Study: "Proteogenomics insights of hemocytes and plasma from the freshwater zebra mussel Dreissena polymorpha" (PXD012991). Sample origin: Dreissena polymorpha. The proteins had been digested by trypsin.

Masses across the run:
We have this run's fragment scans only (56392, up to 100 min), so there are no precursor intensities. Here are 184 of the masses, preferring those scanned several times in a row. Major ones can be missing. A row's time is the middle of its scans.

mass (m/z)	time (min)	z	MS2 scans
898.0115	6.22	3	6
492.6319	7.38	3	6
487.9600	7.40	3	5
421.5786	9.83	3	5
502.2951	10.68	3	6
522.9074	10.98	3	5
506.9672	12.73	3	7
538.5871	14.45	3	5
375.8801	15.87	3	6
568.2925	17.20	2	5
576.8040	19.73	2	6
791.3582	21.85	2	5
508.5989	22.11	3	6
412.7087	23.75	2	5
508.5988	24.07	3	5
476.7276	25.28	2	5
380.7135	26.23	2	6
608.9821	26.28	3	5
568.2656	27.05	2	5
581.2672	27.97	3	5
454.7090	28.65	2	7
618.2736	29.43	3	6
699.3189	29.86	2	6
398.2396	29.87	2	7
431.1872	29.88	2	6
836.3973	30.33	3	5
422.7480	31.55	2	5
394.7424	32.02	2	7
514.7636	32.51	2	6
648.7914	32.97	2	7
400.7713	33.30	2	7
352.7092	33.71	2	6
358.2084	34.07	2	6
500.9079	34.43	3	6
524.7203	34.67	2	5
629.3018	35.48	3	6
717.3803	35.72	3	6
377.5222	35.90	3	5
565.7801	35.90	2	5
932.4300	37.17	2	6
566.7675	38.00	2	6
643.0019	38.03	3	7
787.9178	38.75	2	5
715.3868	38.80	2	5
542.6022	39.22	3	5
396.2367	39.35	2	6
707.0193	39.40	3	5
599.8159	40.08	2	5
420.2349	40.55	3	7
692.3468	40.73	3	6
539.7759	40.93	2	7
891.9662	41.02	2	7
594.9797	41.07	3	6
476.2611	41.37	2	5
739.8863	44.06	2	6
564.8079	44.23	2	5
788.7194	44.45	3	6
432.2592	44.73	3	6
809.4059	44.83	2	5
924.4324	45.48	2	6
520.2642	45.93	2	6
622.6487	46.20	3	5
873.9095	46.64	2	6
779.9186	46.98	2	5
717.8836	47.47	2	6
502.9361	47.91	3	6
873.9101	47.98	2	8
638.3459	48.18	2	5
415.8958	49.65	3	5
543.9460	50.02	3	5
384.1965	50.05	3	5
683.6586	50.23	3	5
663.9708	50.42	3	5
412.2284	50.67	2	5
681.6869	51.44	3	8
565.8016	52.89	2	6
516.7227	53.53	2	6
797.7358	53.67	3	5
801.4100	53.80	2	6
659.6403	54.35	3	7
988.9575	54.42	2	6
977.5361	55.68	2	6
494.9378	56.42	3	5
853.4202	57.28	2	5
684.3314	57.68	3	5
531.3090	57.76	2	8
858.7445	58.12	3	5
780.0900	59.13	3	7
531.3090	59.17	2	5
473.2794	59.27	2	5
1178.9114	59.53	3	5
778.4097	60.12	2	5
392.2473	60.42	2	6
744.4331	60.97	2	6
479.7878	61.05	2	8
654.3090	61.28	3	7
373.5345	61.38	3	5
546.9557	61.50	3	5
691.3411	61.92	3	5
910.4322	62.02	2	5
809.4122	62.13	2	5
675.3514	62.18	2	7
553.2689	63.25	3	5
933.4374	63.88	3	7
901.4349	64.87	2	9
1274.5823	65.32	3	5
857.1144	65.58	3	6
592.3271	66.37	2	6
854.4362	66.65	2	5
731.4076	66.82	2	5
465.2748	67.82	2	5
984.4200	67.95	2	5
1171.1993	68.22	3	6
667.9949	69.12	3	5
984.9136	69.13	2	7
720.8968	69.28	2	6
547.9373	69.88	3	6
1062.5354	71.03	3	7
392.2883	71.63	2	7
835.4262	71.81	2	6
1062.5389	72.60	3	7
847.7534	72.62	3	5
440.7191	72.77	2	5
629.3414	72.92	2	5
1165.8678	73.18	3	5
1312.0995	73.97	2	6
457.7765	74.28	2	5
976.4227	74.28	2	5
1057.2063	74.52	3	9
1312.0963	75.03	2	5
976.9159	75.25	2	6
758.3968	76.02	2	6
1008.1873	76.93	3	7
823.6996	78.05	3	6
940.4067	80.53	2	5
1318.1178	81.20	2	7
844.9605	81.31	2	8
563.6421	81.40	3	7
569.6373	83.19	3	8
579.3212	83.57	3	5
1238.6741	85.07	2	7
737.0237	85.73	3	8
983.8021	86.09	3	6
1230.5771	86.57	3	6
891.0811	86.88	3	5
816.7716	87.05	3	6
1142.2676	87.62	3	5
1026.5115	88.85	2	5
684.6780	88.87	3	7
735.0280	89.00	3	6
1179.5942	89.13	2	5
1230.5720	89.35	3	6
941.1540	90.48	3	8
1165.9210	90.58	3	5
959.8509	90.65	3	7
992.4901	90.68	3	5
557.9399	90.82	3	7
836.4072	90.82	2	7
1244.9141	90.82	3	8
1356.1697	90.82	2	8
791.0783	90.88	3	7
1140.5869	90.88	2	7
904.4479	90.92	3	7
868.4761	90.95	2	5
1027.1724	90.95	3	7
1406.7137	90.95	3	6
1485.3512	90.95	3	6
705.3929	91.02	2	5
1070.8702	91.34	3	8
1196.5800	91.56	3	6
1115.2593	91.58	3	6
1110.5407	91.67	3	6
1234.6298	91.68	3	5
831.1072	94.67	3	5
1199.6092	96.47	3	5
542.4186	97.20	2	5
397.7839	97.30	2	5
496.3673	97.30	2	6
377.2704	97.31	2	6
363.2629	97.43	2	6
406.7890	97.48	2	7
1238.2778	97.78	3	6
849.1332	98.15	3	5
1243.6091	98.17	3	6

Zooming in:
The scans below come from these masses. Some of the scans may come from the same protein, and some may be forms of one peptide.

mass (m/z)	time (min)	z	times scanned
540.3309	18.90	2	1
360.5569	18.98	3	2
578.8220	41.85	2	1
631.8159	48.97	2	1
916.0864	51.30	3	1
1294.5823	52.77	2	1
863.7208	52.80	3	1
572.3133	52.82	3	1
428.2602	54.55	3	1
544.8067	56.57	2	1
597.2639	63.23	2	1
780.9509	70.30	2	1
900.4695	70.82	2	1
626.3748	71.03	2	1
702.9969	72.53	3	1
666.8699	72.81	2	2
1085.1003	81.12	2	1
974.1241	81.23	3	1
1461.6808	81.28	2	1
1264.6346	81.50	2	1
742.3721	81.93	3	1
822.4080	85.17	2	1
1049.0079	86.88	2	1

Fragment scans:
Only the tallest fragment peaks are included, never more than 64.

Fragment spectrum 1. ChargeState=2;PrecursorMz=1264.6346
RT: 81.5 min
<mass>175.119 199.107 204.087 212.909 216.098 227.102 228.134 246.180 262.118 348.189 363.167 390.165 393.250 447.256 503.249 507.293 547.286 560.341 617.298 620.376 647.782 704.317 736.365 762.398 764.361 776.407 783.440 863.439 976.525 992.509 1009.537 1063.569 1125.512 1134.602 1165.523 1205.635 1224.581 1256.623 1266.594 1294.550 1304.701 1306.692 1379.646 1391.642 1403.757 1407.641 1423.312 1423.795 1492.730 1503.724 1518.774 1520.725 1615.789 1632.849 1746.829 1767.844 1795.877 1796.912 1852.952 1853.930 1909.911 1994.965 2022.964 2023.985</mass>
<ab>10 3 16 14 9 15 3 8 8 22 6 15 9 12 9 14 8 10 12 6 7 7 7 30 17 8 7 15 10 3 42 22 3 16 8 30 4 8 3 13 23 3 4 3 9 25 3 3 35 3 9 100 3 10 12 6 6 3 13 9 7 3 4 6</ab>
What each peak is: 348.189 y(4) | 447.256 y(5) | 560.341 y(6) | 776.407 y(8) | 863.439 y(9) | 976.525 y(10) | 1063.569 y(11) | 1134.602 y(12) | 1205.635 y(13) | 1304.701 y(14) | 1403.757 y(15) | 1518.774 y(16) | 1632.849 y(17) | 1795.877 y(18) | 1852.952 y(19) | 547.286 b(5) | 1615.789 y(17)-NH3 | 363.167 internal TNF
Assignment: AITNFEGYNDVVAASLSSELVGGSK (prob. 99%)
From: Thymus-specific serine protease (DPMN_171777, A0A9D4E1T4)
Likely co-fragmented peptide: RVFIMDNC(+57.02)EELIPEYLNFVK, 2+, precursor 1265.14. Ions: 246.180 y(2) | 393.250 y(3) | 507.293 y(4) | 620.376 y(5) | 762.398 b(6) | 783.440 y(6) | 1009.537 y(8) | 1294.550 b(10) | 1407.641 b(11) | 1520.725 b(12) | 2022.964 b(16)

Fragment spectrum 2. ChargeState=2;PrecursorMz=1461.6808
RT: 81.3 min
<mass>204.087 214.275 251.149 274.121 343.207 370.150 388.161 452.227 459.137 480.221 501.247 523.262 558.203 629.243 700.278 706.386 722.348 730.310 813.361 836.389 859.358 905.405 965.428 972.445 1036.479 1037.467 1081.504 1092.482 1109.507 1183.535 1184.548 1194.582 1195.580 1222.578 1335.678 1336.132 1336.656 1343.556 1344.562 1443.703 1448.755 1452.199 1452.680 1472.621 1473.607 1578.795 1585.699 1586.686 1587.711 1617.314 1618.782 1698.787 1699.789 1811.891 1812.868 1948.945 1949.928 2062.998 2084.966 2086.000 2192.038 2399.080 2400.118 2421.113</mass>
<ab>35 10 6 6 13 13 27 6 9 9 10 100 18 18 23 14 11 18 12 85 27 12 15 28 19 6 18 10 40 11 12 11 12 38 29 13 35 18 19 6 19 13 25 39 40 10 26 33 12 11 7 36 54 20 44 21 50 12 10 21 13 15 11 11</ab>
What each peak is: 452.227 y(3) | 523.262 y(4) | 836.389 y(7) | 965.428 y(8) | 1036.479 y(9) | 1183.535 y(10) | 1343.556 y(11) | 1472.621 y(12) | 1585.699 y(13) | 1698.787 y(14) | 1811.891 y(15) | 1948.945 y(16) | 388.161 b(3) | 501.247 b(4) | 730.310 b(6) | 859.358 b(7) | 972.445 b(8) | 1109.507 b(9) | 1222.578 b(10) | 1335.678 b(11) | 1448.755 b(12) | 2084.966 b(17) | 370.150 b(3)-H2O | 1092.482 b(9)-NH3 | 1081.504 a(9) | 251.149 internal HL | 480.221 internal HLND | 1184.548 y(10) isotope | 1344.562 y(11) isotope | 1699.789 y(14) isotope
Assignment: YSHLNDELHLLIEC(+57.02)FAEPTDAYNR picked at isotope +2 (prob. 99%)
From: K Homology domain-containing protein (DPMN_083149, A0A9D4BAU4)

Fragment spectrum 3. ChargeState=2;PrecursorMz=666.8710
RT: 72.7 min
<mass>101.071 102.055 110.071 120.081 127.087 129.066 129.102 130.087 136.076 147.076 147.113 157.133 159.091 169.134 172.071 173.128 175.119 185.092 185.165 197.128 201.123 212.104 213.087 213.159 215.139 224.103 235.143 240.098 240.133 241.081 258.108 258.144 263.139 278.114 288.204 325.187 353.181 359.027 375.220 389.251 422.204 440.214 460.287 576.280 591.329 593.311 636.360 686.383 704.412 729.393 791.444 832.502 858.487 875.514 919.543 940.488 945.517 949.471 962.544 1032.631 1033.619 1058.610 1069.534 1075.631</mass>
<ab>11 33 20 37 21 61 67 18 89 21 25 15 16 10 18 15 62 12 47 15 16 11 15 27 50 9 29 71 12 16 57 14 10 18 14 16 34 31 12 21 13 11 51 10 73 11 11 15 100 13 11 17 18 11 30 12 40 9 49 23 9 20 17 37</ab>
What each peak is: nothing assigned
Assignment: unassigned

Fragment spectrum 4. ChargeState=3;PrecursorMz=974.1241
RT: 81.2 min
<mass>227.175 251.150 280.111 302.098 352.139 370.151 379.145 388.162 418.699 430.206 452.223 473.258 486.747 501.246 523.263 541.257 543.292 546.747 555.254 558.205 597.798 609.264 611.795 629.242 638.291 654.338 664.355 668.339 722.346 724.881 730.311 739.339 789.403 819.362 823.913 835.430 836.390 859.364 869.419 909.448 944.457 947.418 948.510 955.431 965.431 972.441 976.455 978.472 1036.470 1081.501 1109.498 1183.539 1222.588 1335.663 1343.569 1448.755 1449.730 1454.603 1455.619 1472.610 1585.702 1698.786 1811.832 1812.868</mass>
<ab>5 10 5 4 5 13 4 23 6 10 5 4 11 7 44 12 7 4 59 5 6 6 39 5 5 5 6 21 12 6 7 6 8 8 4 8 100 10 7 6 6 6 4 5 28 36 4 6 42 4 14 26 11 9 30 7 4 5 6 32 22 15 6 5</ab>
What each peak is: 452.223 y(3) | 523.263 y(4) | 638.291 y(5) | 739.339 y(6) | 836.390 y(7) | 418.699 y(7) 2+ | 965.431 y(8) | 1036.470 y(9) | 1183.539 y(10) | 1343.569 y(11) | 1472.610 y(12) | 1585.702 y(13) | 1698.786 y(14) | 388.162 b(3) | 501.246 b(4) | 730.311 b(6) | 859.364 b(7) | 972.441 b(8) | 1109.498 b(9) | 555.254 b(9) 2+ | 1222.588 b(10) | 611.795 b(10) 2+ | 1335.663 b(11) | 668.339 b(11) 2+ | 1448.755 b(12) | 724.881 b(12) 2+ | 789.403 b(13) 2+ | 869.419 b(14) 2+ | 978.472 b(16) 2+ | 819.362 y(7)-NH3 | 947.418 y(8)-H2O | 1454.603 y(12)-H2O | 370.151 b(3)-H2O | 546.747 b(9)-NH3 2+ | 1081.501 a(9) | 227.175 internal LL | 251.150 internal HL | 379.145 internal C(+57.02)FA
Assignment: YSHLNDELHLLIEC(+57.02)FAEPTDAYNR (prob. 99%)
From: K Homology domain-containing protein (DPMN_083149, A0A9D4BAU4)

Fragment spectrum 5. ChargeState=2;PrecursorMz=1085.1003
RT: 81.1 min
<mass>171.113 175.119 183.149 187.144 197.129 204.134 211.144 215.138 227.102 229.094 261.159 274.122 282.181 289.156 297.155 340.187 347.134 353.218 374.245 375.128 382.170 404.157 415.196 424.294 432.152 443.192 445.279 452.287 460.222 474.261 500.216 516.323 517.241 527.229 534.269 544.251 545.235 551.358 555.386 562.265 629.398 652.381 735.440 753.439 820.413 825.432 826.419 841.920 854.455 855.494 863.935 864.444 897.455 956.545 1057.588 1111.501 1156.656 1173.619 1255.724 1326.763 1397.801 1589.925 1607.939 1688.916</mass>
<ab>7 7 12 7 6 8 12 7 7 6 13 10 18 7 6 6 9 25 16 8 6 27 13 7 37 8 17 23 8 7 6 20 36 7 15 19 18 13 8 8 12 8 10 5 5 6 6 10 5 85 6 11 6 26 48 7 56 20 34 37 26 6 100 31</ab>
What each peak is: 204.134 y(2) | 445.279 y(5) | 629.398 y(7) | 855.494 y(9) | 956.545 y(10) | 1057.588 y(11) | 1156.656 y(12) | 1255.724 y(13) | 1326.763 y(14) | 1397.801 y(15) | 1607.939 y(17) | 171.113 b(2) | 562.265 b(6) | 1589.925 y(17)-H2O | 382.170 b(5)-NH3 | 544.251 b(6)-H2O | 545.235 b(6)-NH3 | 825.432 b(9)-H2O | 897.455 b(10)-NH3 | 534.269 a(6) | 183.149 internal PL-CO | 211.144 internal PL | 227.102 internal PE | 229.094 internal GNG | 282.181 internal PLA | 340.187 internal PEI | 353.218 internal PLAA | 452.287 internal PLAAV | 551.358 internal PLAAVV
Assignment: GIGNGYPLAAVVTTPEIAAGLGK (prob. 99%)
From: Alanine--glyoxylate aminotransferase 2, mitochondrial (DPMN_170086, A0A9D4DYN0)

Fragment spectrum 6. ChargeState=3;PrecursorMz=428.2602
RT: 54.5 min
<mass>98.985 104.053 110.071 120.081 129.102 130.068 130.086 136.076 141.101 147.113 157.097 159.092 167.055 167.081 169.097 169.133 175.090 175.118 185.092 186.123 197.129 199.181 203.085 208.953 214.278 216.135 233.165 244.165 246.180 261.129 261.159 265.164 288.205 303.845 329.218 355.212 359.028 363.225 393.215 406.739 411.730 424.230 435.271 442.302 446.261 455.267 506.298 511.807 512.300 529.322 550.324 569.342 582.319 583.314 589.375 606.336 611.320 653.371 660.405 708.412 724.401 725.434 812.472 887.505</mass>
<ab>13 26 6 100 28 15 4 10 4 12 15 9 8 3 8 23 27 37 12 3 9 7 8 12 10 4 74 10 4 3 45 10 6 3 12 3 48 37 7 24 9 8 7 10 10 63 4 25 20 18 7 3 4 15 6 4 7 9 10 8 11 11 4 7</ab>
What each peak is: 175.118 y(1) | 529.322 y(4) | 265.164 y(4) 2+ | 725.434 y(6) | 363.225 y(6) 2+ | 812.472 y(7) | 406.739 y(7) 2+ | 455.267 y(8) 2+ | 303.845 y(8) 3+ | 511.807 y(9) 2+ | 261.159 b(2) | 708.412 y(6)-NH3 | 446.261 y(8)-H2O 2+ | 233.165 a(2) | 157.097 internal PS-CO | 167.081 internal PS-H2O | 169.133 internal PV-CO | 185.092 internal PS | 197.129 internal PV | 120.081 F immonium
Assignment: FLIPSPVPTRR (prob. 99%)
From: CSD domain-containing protein (DPMN_026573, A0A9D4LRK7)

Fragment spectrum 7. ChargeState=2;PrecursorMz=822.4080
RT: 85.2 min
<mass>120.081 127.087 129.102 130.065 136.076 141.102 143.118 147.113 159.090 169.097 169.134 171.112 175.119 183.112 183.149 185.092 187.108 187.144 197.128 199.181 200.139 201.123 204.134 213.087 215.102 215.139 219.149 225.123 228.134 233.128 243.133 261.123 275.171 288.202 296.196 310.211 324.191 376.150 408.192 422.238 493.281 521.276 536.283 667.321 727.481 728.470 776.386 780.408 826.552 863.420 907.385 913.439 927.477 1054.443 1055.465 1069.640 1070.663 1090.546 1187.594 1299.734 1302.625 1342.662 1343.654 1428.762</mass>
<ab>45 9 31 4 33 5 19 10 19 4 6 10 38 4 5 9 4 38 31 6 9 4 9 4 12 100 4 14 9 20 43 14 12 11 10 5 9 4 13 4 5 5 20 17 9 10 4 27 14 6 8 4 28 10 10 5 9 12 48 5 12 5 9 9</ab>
What each peak is: 147.113 y(1) | 204.134 y(2) | 275.171 y(3) | 422.238 y(4) | 536.283 y(5) | 667.321 y(6) | 780.408 y(7) | 927.477 y(8) | 1090.546 y(9) | 1187.594 y(10) | 1302.625 y(11) | 243.133 b(2) | 129.102 y(1)-H2O | 187.108 y(2)-NH3 | 225.123 b(2)-H2O | 324.191 b(3)-H2O | 215.139 a(2) | 185.092 internal DP-CO | 213.087 internal DP | 215.102 internal VD | 233.128 internal PY-CO | 261.123 internal PY | 376.150 internal DPY | 408.192 internal PYF | 521.276 internal PYFL | 120.081 F immonium | 136.076 Y immonium
Assignment: ELVDPYFLMNFAGK (prob. 99%)
From: Uncharacterized protein (DPMN_167851, A0A9D4IWQ1)

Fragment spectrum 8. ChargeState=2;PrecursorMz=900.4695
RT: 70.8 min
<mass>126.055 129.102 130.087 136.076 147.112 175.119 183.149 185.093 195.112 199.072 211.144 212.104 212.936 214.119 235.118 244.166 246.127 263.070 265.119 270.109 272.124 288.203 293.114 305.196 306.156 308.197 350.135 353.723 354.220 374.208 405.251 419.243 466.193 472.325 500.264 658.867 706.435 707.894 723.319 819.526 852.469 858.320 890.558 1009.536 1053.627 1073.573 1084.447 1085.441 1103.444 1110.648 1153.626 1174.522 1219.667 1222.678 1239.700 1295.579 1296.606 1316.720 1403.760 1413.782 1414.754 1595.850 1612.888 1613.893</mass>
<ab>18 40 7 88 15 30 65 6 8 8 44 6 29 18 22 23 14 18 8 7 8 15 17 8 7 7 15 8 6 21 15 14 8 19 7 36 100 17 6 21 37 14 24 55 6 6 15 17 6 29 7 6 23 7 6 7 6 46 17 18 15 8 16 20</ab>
What each peak is: 147.112 y(1) | 244.166 y(2) | 1009.536 y(8) | 1219.667 y(10) | 1316.720 y(11) | 658.867 y(11) 2+ | 1413.782 y(12) | 272.124 b(3) | 129.102 y(1)-H2O | 130.087 y(1)-NH3 | 466.193 b(5)-H2O | 308.197 internal PPI | 374.208 internal IPY | 405.251 internal PPPI | 136.076 Y immonium
Assignment: GDVN(+0.98)PPPIPYIYQTPK (prob. 45%); or GDVNPPPIPYIYQTPK picked at isotope +1 (prob. 40%)
Either deamidation, or the instrument picked a heavier isotope.
From: Uncharacterized protein (DPMN_029932, A0A9D4LZK1)

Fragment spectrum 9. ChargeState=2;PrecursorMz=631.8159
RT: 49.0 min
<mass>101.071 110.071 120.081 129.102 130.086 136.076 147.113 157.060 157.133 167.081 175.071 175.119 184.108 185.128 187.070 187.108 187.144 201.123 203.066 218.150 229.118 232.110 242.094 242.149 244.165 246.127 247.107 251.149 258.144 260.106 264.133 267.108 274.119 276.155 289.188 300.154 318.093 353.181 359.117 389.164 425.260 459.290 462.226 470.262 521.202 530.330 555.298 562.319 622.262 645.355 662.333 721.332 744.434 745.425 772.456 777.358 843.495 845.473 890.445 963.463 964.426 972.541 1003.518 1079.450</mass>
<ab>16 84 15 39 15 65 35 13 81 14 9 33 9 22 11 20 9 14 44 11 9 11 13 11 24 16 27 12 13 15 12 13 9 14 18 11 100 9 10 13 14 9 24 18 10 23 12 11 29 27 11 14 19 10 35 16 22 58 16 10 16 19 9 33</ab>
What each peak is: 147.113 y(1) | 276.155 y(2) | 662.333 y(6) | 777.358 y(7) | 890.445 y(8) | 260.106 b(2) | 129.102 y(1)-H2O | 130.086 y(1)-NH3 | 258.144 y(2)-H2O | 242.094 b(2)-H2O | 101.071 a(1) | 232.110 a(2)
Assignment: QMIIDTVGEEK (prob. 98%)
From: Exocyst complex component Sec6 (DPMN_183114, A0A9D4DH04)
Likely co-fragmented peptide: SDDVTVDAGLAAK, 2+, precursor 631.32. Ions: 203.066 b(2) | 218.150 y(2) | 289.188 y(3) | 318.093 b(3) | 459.290 y(5) | 530.330 y(6) | 645.355 y(7) | 845.473 y(9)

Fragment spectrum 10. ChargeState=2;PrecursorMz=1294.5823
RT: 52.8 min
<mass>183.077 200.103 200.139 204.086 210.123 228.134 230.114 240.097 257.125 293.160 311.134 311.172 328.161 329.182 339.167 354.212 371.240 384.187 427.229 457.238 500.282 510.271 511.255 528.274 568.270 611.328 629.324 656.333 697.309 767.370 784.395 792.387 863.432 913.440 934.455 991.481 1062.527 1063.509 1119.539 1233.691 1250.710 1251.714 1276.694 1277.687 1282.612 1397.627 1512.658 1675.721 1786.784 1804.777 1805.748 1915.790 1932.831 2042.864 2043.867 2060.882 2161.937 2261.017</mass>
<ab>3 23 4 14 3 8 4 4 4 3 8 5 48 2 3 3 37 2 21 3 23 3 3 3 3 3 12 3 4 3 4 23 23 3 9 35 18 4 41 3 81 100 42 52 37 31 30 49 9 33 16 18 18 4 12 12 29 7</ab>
What each peak is: 371.240 y(3) | 500.282 y(4) | 629.324 y(5) | 792.387 y(6) | 863.432 y(7) | 934.455 y(8) | 991.481 y(9) | 1062.527 y(10) | 1119.539 y(11) | 1282.612 y(12) | 1397.627 y(13) | 1512.658 y(14) | 1675.721 y(15) | 1804.777 y(16) | 1932.831 y(17) | 2060.882 y(18) | 2161.937 y(19) | 2261.017 y(20) | 200.103 b(2) | 328.161 b(3) | 427.229 b(4) | 528.274 b(5) | 656.333 b(6) | 784.395 b(7) | 913.440 b(8) | 354.212 y(3)-NH3 | 1786.784 y(16)-H2O | 1915.790 y(17)-NH3 | 2042.864 y(18)-H2O | 2043.867 y(18)-NH3 | 183.077 b(2)-NH3 | 311.134 b(3)-NH3 | 510.271 b(5)-H2O | 511.255 b(5)-NH3 | 767.370 b(7)-NH3 | 200.139 internal QV-CO | 228.134 internal QV | 230.114 internal TQ | 257.125 internal QQ | 311.172 internal QVT-H2O | 329.182 internal QVT | 457.238 internal QQVT
Assignment: AQQVTQQEYDDYGAGAAYEEPVR (prob. 99%)
From: K Homology domain-containing protein (DPMN_083149, A0A9D4BAU4)

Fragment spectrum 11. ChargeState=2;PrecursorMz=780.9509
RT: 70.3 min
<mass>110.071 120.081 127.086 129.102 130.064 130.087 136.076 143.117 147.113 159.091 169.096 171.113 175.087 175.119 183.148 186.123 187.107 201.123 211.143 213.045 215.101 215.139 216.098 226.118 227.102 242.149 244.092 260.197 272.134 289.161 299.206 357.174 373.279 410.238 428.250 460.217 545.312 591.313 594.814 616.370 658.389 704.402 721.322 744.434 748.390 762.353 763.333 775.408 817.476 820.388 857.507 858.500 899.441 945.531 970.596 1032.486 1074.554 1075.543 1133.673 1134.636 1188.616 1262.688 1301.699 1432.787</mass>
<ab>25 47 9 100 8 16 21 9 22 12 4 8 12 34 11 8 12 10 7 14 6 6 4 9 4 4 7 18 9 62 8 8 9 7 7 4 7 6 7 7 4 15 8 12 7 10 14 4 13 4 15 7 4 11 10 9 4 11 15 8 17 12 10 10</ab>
What each peak is: 147.113 y(1) | 260.197 y(2) | 373.279 y(3) | 616.370 y(5) | 744.434 y(6) | 857.507 y(7) | 970.596 y(8) | 1133.673 y(9) | 1262.688 y(10) | 1432.787 y(12) | 186.123 b(2) | 299.206 b(3) | 428.250 b(4) | 591.313 b(5) | 704.402 b(6) | 817.476 b(7) | 945.531 b(8) | 1188.616 b(10) | 594.814 b(10) 2+ | 1301.699 b(11) | 129.102 y(1)-H2O | 130.087 y(1)-NH3 | 169.096 b(2)-NH3 | 410.238 b(4)-H2O | 357.174 internal NEL | 136.076 Y immonium
Assignment: KGIEYLIQNELLK (prob. 99%)
From: Cytohesin-1 (DPMN_035267, A0A9D4RKV2)

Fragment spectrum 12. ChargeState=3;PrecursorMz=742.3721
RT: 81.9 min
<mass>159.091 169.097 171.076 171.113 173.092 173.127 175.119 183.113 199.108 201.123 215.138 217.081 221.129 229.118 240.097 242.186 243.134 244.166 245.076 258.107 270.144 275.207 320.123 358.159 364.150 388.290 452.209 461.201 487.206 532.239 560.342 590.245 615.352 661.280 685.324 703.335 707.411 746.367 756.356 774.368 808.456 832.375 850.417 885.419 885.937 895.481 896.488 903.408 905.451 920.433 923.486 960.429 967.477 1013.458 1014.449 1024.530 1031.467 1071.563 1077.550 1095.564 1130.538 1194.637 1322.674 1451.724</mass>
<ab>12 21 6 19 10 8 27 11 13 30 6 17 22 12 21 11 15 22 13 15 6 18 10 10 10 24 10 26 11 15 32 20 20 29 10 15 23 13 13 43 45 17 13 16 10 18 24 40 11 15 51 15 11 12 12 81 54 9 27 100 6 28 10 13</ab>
What each peak is: 275.207 y(2) | 388.290 y(3) | 560.342 y(5) | 707.411 y(6) | 808.456 y(7) | 923.486 y(8) | 1024.530 y(9) | 1095.564 y(10) | 1194.637 y(11) | 1322.674 y(12) | 1451.724 y(13) | 169.097 b(2) | 270.144 b(3) | 532.239 b(5) | 661.280 b(6) | 774.368 b(7) | 903.408 b(8) | 1031.467 b(9) | 1130.538 b(10) | 756.356 b(7)-H2O | 1013.458 b(9)-H2O | 1014.449 b(9)-NH3 | 746.367 a(7) | 171.113 internal VA | 173.092 internal AT | 199.108 internal PT | 201.123 internal DL-CO | 215.138 internal EL-CO | 217.081 internal TD | 229.118 internal DL | 240.097 internal EQ-H2O | 242.186 internal LK | 243.134 internal EL | 245.076 internal DE | 258.107 internal EQ | 320.123 internal FGD | 358.159 internal DEL | 364.150 internal TFD | 461.201 internal PTFD | 487.206 internal DELE | 590.245 internal PTFDE
Assignment: APTFDELEQVATDTFGDLKK (prob. 80%); or PATFDELEQVATDTFGDLKK (prob. 20%)
Two adjacent residues could be the other way round.
From: Uncharacterized protein (DPMN_029932, A0A9D4LZK1), if the peptide is right

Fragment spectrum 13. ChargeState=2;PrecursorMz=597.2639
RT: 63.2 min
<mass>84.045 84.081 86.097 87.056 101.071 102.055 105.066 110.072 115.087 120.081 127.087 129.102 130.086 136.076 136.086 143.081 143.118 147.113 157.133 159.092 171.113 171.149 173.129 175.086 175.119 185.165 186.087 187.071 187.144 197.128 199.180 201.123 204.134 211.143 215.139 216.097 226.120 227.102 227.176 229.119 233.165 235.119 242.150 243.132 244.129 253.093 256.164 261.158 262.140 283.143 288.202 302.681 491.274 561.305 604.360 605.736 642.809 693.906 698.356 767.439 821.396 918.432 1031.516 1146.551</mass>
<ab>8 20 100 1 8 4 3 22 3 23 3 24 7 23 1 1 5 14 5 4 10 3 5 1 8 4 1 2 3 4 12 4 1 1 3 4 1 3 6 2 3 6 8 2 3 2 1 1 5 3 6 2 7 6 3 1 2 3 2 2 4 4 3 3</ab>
What each peak is: nothing assigned
Assignment: unknown

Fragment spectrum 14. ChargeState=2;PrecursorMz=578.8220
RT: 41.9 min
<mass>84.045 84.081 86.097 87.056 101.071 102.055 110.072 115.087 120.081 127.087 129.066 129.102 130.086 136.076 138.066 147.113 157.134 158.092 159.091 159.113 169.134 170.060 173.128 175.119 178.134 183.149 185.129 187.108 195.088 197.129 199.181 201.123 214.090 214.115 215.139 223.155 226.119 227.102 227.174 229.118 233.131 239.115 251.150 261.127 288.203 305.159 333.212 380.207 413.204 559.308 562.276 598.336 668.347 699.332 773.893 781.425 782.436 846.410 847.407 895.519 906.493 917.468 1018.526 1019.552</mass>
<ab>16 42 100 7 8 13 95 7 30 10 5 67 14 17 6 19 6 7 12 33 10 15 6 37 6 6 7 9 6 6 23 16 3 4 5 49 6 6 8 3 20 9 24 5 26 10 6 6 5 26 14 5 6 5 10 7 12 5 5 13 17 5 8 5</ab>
What each peak is: 147.113 y(1) | 333.212 y(3) | 559.308 y(5) | 906.493 y(8) | 251.150 b(2) | 598.336 b(5) | 129.102 y(1)-H2O | 130.086 y(1)-NH3 | 380.207 b(3)-H2O | 223.155 a(2) | 413.204 internal VPES | 84.045 E-H2O immonium | 84.081 K-NH3 immonium | 86.097 L/I immonium | 102.055 E immonium | 110.072 H immonium | 120.081 F immonium
Assignment: HIFTVPESVK (prob. 90%)
From: Exocyst complex component Sec6 (DPMN_183114, A0A9D4DH04)

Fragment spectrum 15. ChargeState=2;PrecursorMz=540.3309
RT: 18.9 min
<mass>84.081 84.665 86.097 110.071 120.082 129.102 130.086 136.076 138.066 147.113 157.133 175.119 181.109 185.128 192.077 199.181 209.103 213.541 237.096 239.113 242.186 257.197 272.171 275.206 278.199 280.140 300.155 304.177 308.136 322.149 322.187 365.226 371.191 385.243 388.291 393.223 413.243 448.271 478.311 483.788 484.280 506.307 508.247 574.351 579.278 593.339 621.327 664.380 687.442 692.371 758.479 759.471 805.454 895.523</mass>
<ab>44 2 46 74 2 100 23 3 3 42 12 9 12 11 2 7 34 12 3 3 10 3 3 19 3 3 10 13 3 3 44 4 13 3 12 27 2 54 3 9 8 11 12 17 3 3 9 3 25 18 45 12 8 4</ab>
What each peak is: 147.113 y(1) | 275.206 y(2) | 388.291 y(3) | 574.351 y(5) | 687.442 y(6) | 758.479 y(7) | 448.271 y(8) 2+ | 483.788 y(9) 2+ | 185.128 b(2) | 322.187 b(3) | 393.223 b(4) | 506.307 b(5) | 692.371 b(7) | 805.454 b(8) | 129.102 y(1)-H2O | 130.086 y(1)-NH3 | 257.197 y(2)-H2O | 304.177 b(3)-H2O | 157.133 a(2) | 365.226 a(4) | 478.311 a(5) | 664.380 a(7) | 181.109 internal AH-CO | 209.103 internal AH | 242.186 internal IK | 280.140 internal AHA | 300.155 internal IGE | 371.191 internal AIGE | 84.081 K-NH3 immonium | 86.097 L/I immonium | 110.071 H immonium
Assignment: LAHAIGEIKK (prob. 99%)
From: K Homology domain-containing protein (DPMN_083149, A0A9D4BAU4)

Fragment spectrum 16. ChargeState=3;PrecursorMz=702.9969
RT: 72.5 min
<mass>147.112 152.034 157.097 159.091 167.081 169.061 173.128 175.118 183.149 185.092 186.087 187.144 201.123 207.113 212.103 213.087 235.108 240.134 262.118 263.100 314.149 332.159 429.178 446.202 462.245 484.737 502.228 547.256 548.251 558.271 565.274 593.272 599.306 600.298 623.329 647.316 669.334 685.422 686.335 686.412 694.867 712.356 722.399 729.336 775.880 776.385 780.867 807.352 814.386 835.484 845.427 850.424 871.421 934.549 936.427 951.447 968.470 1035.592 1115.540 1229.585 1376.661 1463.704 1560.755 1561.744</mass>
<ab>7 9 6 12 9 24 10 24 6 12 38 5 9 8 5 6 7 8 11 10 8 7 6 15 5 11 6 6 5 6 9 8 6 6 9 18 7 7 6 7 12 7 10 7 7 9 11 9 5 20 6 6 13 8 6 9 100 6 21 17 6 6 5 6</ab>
What each peak is: 175.118 y(1) | 462.245 y(3) | 599.306 y(4) | 686.335 y(5) | 814.386 y(6) | 871.421 y(7) | 968.470 y(8) | 484.737 y(8) 2+ | 1115.540 y(9) | 558.271 y(9) 2+ | 1229.585 y(10) | 1376.661 y(11) | 1463.704 y(12) | 1560.755 y(13) | 780.867 y(13) 2+ | 186.087 b(2) | 547.256 b(5) | 951.447 y(8)-NH3 | 169.061 b(2)-NH3 | 157.097 internal PS-CO | 167.081 internal PS-H2O | 185.092 internal PS | 207.113 internal SF-CO | 235.108 internal SF | 262.118 internal FN | 263.100 internal FD | 314.149 internal PSF-H2O | 332.159 internal PSF | 446.202 internal PSFN | 593.272 internal PSFNF | 159.091 W immonium
Assignment: GQFDVPSFNFPGQSHTWR (prob. 99%)
From: Uncharacterized protein (DPMN_029932, A0A9D4LZK1)

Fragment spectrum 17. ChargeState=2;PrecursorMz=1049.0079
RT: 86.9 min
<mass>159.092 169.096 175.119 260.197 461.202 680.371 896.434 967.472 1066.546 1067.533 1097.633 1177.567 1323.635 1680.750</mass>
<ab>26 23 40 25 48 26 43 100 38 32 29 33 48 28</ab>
What each peak is: 260.197 y(2) | 680.371 y(6) | 896.434 y(8) | 967.472 y(9) | 1066.546 y(10) | 1323.635 y(12) | 169.096 b(2) | 1177.567 y(11)-NH3 | 461.202 internal PTFD
Assignment: APTFDELEQVATDTFGDLK (prob. 90%)
From: Uncharacterized protein (DPMN_029932, A0A9D4LZK1)

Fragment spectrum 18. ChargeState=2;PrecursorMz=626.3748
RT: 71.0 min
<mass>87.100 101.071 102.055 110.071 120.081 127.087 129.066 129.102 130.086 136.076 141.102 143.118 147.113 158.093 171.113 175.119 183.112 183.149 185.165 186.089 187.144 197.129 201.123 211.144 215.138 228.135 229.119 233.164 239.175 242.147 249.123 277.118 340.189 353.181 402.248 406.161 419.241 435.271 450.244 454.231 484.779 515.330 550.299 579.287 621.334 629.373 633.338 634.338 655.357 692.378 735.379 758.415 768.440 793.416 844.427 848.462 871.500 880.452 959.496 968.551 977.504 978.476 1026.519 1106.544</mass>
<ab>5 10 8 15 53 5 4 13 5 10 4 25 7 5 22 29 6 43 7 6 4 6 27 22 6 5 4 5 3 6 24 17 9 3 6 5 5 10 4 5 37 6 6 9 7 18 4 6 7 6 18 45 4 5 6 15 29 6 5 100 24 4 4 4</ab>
What each peak is: 175.119 y(1) | 402.248 y(3) | 515.330 y(4) | 629.373 y(5) | 758.415 y(6) | 871.500 y(7) | 968.551 y(8) | 484.779 y(8) 2+ | 171.113 b(2) | 158.093 y(1)-NH3 | 143.118 a(2) | 340.189 internal PLE | 454.231 internal PLEN | 101.071 Q immonium | 102.055 E immonium
Assignment: GIIPLENIQVR (prob. 99%)
From: Cytohesin-1 (DPMN_035267, A0A9D4RKV2)
Likely co-fragmented peptide: FEELNADLFR, 2+, precursor 627.31. Ions: 277.118 b(2) | 406.161 b(3) | 435.271 y(3) | 550.299 y(4) | 621.334 y(5) | 735.379 y(6) | 848.462 y(7) | 977.504 y(8) | 1106.544 y(9)

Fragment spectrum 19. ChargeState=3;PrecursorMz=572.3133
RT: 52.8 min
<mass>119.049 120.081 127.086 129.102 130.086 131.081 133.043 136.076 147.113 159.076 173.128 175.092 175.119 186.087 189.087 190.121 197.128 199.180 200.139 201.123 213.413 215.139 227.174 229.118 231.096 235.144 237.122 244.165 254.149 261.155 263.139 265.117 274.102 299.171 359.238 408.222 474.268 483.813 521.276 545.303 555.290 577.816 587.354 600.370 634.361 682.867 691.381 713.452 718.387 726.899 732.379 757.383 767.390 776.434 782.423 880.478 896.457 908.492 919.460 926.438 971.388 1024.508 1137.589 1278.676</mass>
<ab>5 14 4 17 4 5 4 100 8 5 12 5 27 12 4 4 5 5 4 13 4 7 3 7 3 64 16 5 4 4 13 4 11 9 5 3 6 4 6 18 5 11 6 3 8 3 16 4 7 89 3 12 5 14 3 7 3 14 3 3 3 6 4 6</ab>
What each peak is: 175.119 y(1) | 545.303 y(4) | 757.383 y(6) | 521.276 y(8) 2+ | 577.816 y(9) 2+ | 634.361 y(10) 2+ | 691.381 y(11) 2+ | 726.899 y(12) 2+ | 776.434 y(13) 2+ | 263.139 b(2) | 896.457 y(7)-NH3 | 1024.508 y(8)-NH3 | 682.867 y(11)-NH3 2+ | 718.387 y(12)-NH3 2+ | 235.144 a(2) | 186.087 internal AN | 199.180 internal LL-CO | 227.174 internal LL | 299.171 internal ANL | 136.076 Y immonium
Assignment: YVANLLQRPDQLER (prob. 99%)
From: Exocyst complex component Sec6 (DPMN_183114, A0A9D4DH04)

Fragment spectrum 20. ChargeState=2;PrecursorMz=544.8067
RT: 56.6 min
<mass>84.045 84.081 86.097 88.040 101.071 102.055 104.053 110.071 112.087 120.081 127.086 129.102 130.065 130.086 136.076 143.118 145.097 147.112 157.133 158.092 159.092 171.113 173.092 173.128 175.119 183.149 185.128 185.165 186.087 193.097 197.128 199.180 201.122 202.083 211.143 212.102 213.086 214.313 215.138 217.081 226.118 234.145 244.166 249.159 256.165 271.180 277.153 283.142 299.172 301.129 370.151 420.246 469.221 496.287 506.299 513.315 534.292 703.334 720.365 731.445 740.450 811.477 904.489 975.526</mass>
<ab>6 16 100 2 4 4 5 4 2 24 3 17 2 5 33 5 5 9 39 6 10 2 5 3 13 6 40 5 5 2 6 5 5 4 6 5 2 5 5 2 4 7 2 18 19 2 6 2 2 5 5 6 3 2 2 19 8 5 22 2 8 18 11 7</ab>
What each peak is: 147.112 y(1) | 234.145 y(2) | 420.246 y(4) | 534.292 y(5) | 720.365 y(6) | 904.489 y(8) | 975.526 y(9) | 185.128 b(2) | 256.165 b(3) | 129.102 y(1)-H2O | 130.086 y(1)-NH3 | 703.334 y(6)-NH3 | 157.133 a(2) | 202.083 internal NS | 301.129 internal WN | 84.081 K-NH3 immonium | 86.097 L/I immonium | 159.092 W immonium
Assignment: LAAIWNSVSK (prob. 99%)
From: Uncharacterized protein (DPMN_029932, A0A9D4LZK1)

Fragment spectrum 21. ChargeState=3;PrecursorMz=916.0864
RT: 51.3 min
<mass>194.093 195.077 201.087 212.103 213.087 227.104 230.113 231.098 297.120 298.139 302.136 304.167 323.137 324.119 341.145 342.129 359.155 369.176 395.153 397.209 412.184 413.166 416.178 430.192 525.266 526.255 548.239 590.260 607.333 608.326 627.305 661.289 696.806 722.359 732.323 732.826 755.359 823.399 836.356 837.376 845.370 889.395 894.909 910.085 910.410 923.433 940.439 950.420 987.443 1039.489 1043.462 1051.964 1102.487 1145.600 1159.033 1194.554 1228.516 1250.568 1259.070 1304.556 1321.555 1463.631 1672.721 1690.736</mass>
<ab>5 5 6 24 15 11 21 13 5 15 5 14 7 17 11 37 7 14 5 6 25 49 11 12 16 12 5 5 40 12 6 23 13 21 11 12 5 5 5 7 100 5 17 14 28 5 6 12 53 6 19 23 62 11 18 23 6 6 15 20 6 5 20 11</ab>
What each peak is: 304.167 y(2) | 607.333 y(4) | 722.359 y(5) | 837.376 y(6) | 548.239 y(8) 2+ | 1321.555 y(10) | 661.289 y(10) 2+ | 696.806 y(11) 2+ | 1463.631 y(12) | 732.323 y(12) 2+ | 845.370 y(14) 2+ | 894.909 y(15) 2+ | 987.443 y(17) 2+ | 1051.964 y(18) 2+ | 1102.487 y(19) 2+ | 1159.033 y(20) 2+ | 1194.554 y(21) 2+ | 1259.070 y(22) 2+ | 230.113 b(2) | 359.155 b(3) | 430.192 b(4) | 1304.556 y(10)-NH3 | 1672.721 y(14)-NH3 | 836.356 y(14)-H2O 2+ | 950.420 y(16)-NH3 2+ | 1043.462 y(18)-NH3 2+ | 1250.568 y(22)-NH3 2+ | 212.103 b(2)-H2O | 213.087 b(2)-NH3 | 341.145 b(3)-H2O | 342.129 b(3)-NH3 | 412.184 b(4)-H2O | 413.166 b(4)-NH3 | 525.266 b(5)-H2O | 526.255 b(5)-NH3 | 627.305 b(6)-NH3 | 755.359 b(7)-H2O | 940.439 b(9)-H2O | 1039.489 b(10)-H2O | 910.085 parent-H2O 3+ | 910.410 parent-NH3 3+ | 201.087 internal EA | 227.104 internal PE | 231.098 internal TE | 298.139 internal PEA | 302.136 internal TEA | 369.176 internal PEAA | 397.209 internal VPEA | 416.178 internal TEGQ | 732.826 y(12) 2+ isotope
Assignment: QTEALTEGQVPEAAPEEEDDFRER (prob. 99%)
From: Transmembrane protein 143 (DPMN_176870, A0A9D4E9X7)

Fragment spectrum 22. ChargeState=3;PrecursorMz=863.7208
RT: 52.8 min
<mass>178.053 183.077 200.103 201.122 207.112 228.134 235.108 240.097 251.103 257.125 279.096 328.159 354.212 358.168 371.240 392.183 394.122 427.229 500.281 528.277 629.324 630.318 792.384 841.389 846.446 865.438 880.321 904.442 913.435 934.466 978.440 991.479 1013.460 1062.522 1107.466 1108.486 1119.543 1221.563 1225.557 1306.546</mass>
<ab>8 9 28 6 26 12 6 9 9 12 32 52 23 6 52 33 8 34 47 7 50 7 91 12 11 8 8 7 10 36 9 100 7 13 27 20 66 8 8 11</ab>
What each peak is: 371.240 y(3) | 500.281 y(4) | 629.324 y(5) | 792.384 y(6) | 934.466 y(8) | 991.479 y(9) | 1062.522 y(10) | 1119.543 y(11) | 200.103 b(2) | 328.159 b(3) | 427.229 b(4) | 528.277 b(5) | 913.435 b(8) | 1306.546 b(11) | 354.212 y(3)-NH3 | 183.077 b(2)-NH3 | 201.122 internal VT | 207.112 internal AY-CO | 228.134 internal QV | 235.108 internal AY | 251.103 internal YD-CO | 257.125 internal QQ | 279.096 internal YD | 394.122 internal YDD
Assignment: AQQVTQQEYDDYGAGAAYEEPVR picked at isotope +1 (prob. 98%)
From: K Homology domain-containing protein (DPMN_083149, A0A9D4BAU4)

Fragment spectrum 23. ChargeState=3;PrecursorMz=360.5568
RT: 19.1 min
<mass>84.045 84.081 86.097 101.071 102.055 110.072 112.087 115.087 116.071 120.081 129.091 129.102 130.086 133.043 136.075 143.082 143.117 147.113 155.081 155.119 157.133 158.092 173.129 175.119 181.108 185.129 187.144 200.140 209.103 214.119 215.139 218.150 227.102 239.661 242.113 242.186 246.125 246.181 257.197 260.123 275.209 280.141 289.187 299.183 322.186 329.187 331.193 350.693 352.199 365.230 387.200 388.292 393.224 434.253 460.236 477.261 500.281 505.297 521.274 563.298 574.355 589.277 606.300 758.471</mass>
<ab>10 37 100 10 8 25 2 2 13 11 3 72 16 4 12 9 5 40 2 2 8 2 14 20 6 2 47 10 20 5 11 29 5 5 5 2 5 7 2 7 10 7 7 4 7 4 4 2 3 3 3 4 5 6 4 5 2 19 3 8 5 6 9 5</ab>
Same neutral mass as scan 15, at another charge and at about the same time. The peaks in common include that scan's b(2), b(3), b(4), y(1), y(2), y(3), y(5) and y(7).
What each peak is: 147.113 y(1) | 275.209 y(2) | 388.292 y(3) | 574.355 y(5) | 758.471 y(7) | 299.183 y(8) 3+ | 185.129 b(2) | 322.186 b(3) | 393.224 b(4) | 129.102 y(1)-H2O | 130.086 y(1)-NH3 | 257.197 y(2)-H2O | 157.133 a(2) | 365.230 a(4) | 280.141 internal AHA | 84.045 E-H2O immonium | 84.081 K-NH3 immonium | 86.097 L/I immonium | 102.055 E immonium | 110.072 H immonium
Assignment: LAHAIGEIKK (prob. 99%)
From: K Homology domain-containing protein (DPMN_083149, A0A9D4BAU4)

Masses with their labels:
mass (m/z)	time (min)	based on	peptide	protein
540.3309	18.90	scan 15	LAHAIGEIKK	K Homology domain-containing protein (A0A9D4BAU4)
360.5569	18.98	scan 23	LAHAIGEIKK	K Homology domain-containing protein (A0A9D4BAU4)
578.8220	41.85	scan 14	HIFTVPESVK	Exocyst complex component Sec6 (A0A9D4DH04)
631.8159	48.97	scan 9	QMIIDTVGEEK	Exocyst complex component Sec6 (A0A9D4DH04)
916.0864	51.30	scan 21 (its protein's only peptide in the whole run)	QTEALTEGQVPEAAPEEEDDFRER	Transmembrane protein 143 (A0A9D4E9X7) (rests on one peptide)
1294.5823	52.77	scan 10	AQQVTQQEYDDYGAGAAYEEPVR	K Homology domain-containing protein (A0A9D4BAU4)
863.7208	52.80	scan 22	AQQVTQQEYDDYGAGAAYEEPVR picked at isotope +1	K Homology domain-containing protein (A0A9D4BAU4)
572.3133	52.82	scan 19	YVANLLQRPDQLER	Exocyst complex component Sec6 (A0A9D4DH04)
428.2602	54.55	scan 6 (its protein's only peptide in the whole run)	FLIPSPVPTRR	CSD domain-containing protein (A0A9D4LRK7) (rests on one peptide)
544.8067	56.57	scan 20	LAAIWNSVSK	Uncharacterized protein (A0A9D4LZK1)
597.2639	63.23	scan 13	unassigned	-
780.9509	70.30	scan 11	KGIEYLIQNELLK	Cytohesin-1 (A0A9D4RKV2)
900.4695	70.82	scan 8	GDVN(+0.98)PPPIPYIYQTPK (uncertain)	Uncharacterized protein (A0A9D4LZK1)
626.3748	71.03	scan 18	GIIPLENIQVR	Cytohesin-1 (A0A9D4RKV2)
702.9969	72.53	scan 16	GQFDVPSFNFPGQSHTWR	Uncharacterized protein (A0A9D4LZK1)
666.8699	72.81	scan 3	unassigned	-
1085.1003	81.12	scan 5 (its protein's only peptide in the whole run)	GIGNGYPLAAVVTTPEIAAGLGK	Alanine--glyoxylate aminotransferase 2, mitochondrial (A0A9D4DYN0) (rests on one peptide)
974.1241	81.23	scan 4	YSHLNDELHLLIEC(+57.02)FAEPTDAYNR	K Homology domain-containing protein (A0A9D4BAU4)
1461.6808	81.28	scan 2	YSHLNDELHLLIEC(+57.02)FAEPTDAYNR picked at isotope +2	K Homology domain-containing protein (A0A9D4BAU4)
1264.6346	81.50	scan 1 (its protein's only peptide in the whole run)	AITNFEGYNDVVAASLSSELVGGSK	Thymus-specific serine protease (A0A9D4E1T4) (rests on one peptide)
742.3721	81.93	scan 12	APTFDELEQVATDTFGDLKK (uncertain)	Uncharacterized protein (A0A9D4LZK1), if the peptide is right
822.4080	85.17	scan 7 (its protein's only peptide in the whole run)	ELVDPYFLMNFAGK	Uncharacterized protein (A0A9D4IWQ1) (rests on one peptide)
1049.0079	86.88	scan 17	APTFDELEQVATDTFGDLK	Uncharacterized protein (A0A9D4LZK1)

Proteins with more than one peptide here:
- Scans 2, 4, 10, 15, 22 and 23: 3 peptides of K Homology domain-containing protein (DPMN_083149, A0A9D4BAU4). These scans cover residues 130-163 and 337-359 of its 626 residues.
- Scans 8, 16, 17 and 20: 4 peptides of Uncharacterized protein (DPMN_029932, A0A9D4LZK1). These scans cover residues 63-81, 95-112, 231-246 and 583-592 of its 932 residues. Scan 12 may belong here too.
- Scans 9, 14 and 19: 3 peptides of Exocyst complex component Sec6 (DPMN_183114, A0A9D4DH04). These scans cover residues 28-41, 131-140 and 726-736 of its 754 residues.
- Scans 11 and 18: 2 peptides of Cytohesin-1 (DPMN_035267, A0A9D4RKV2). These scans cover residues 45-57 and 273-283 of its 389 residues.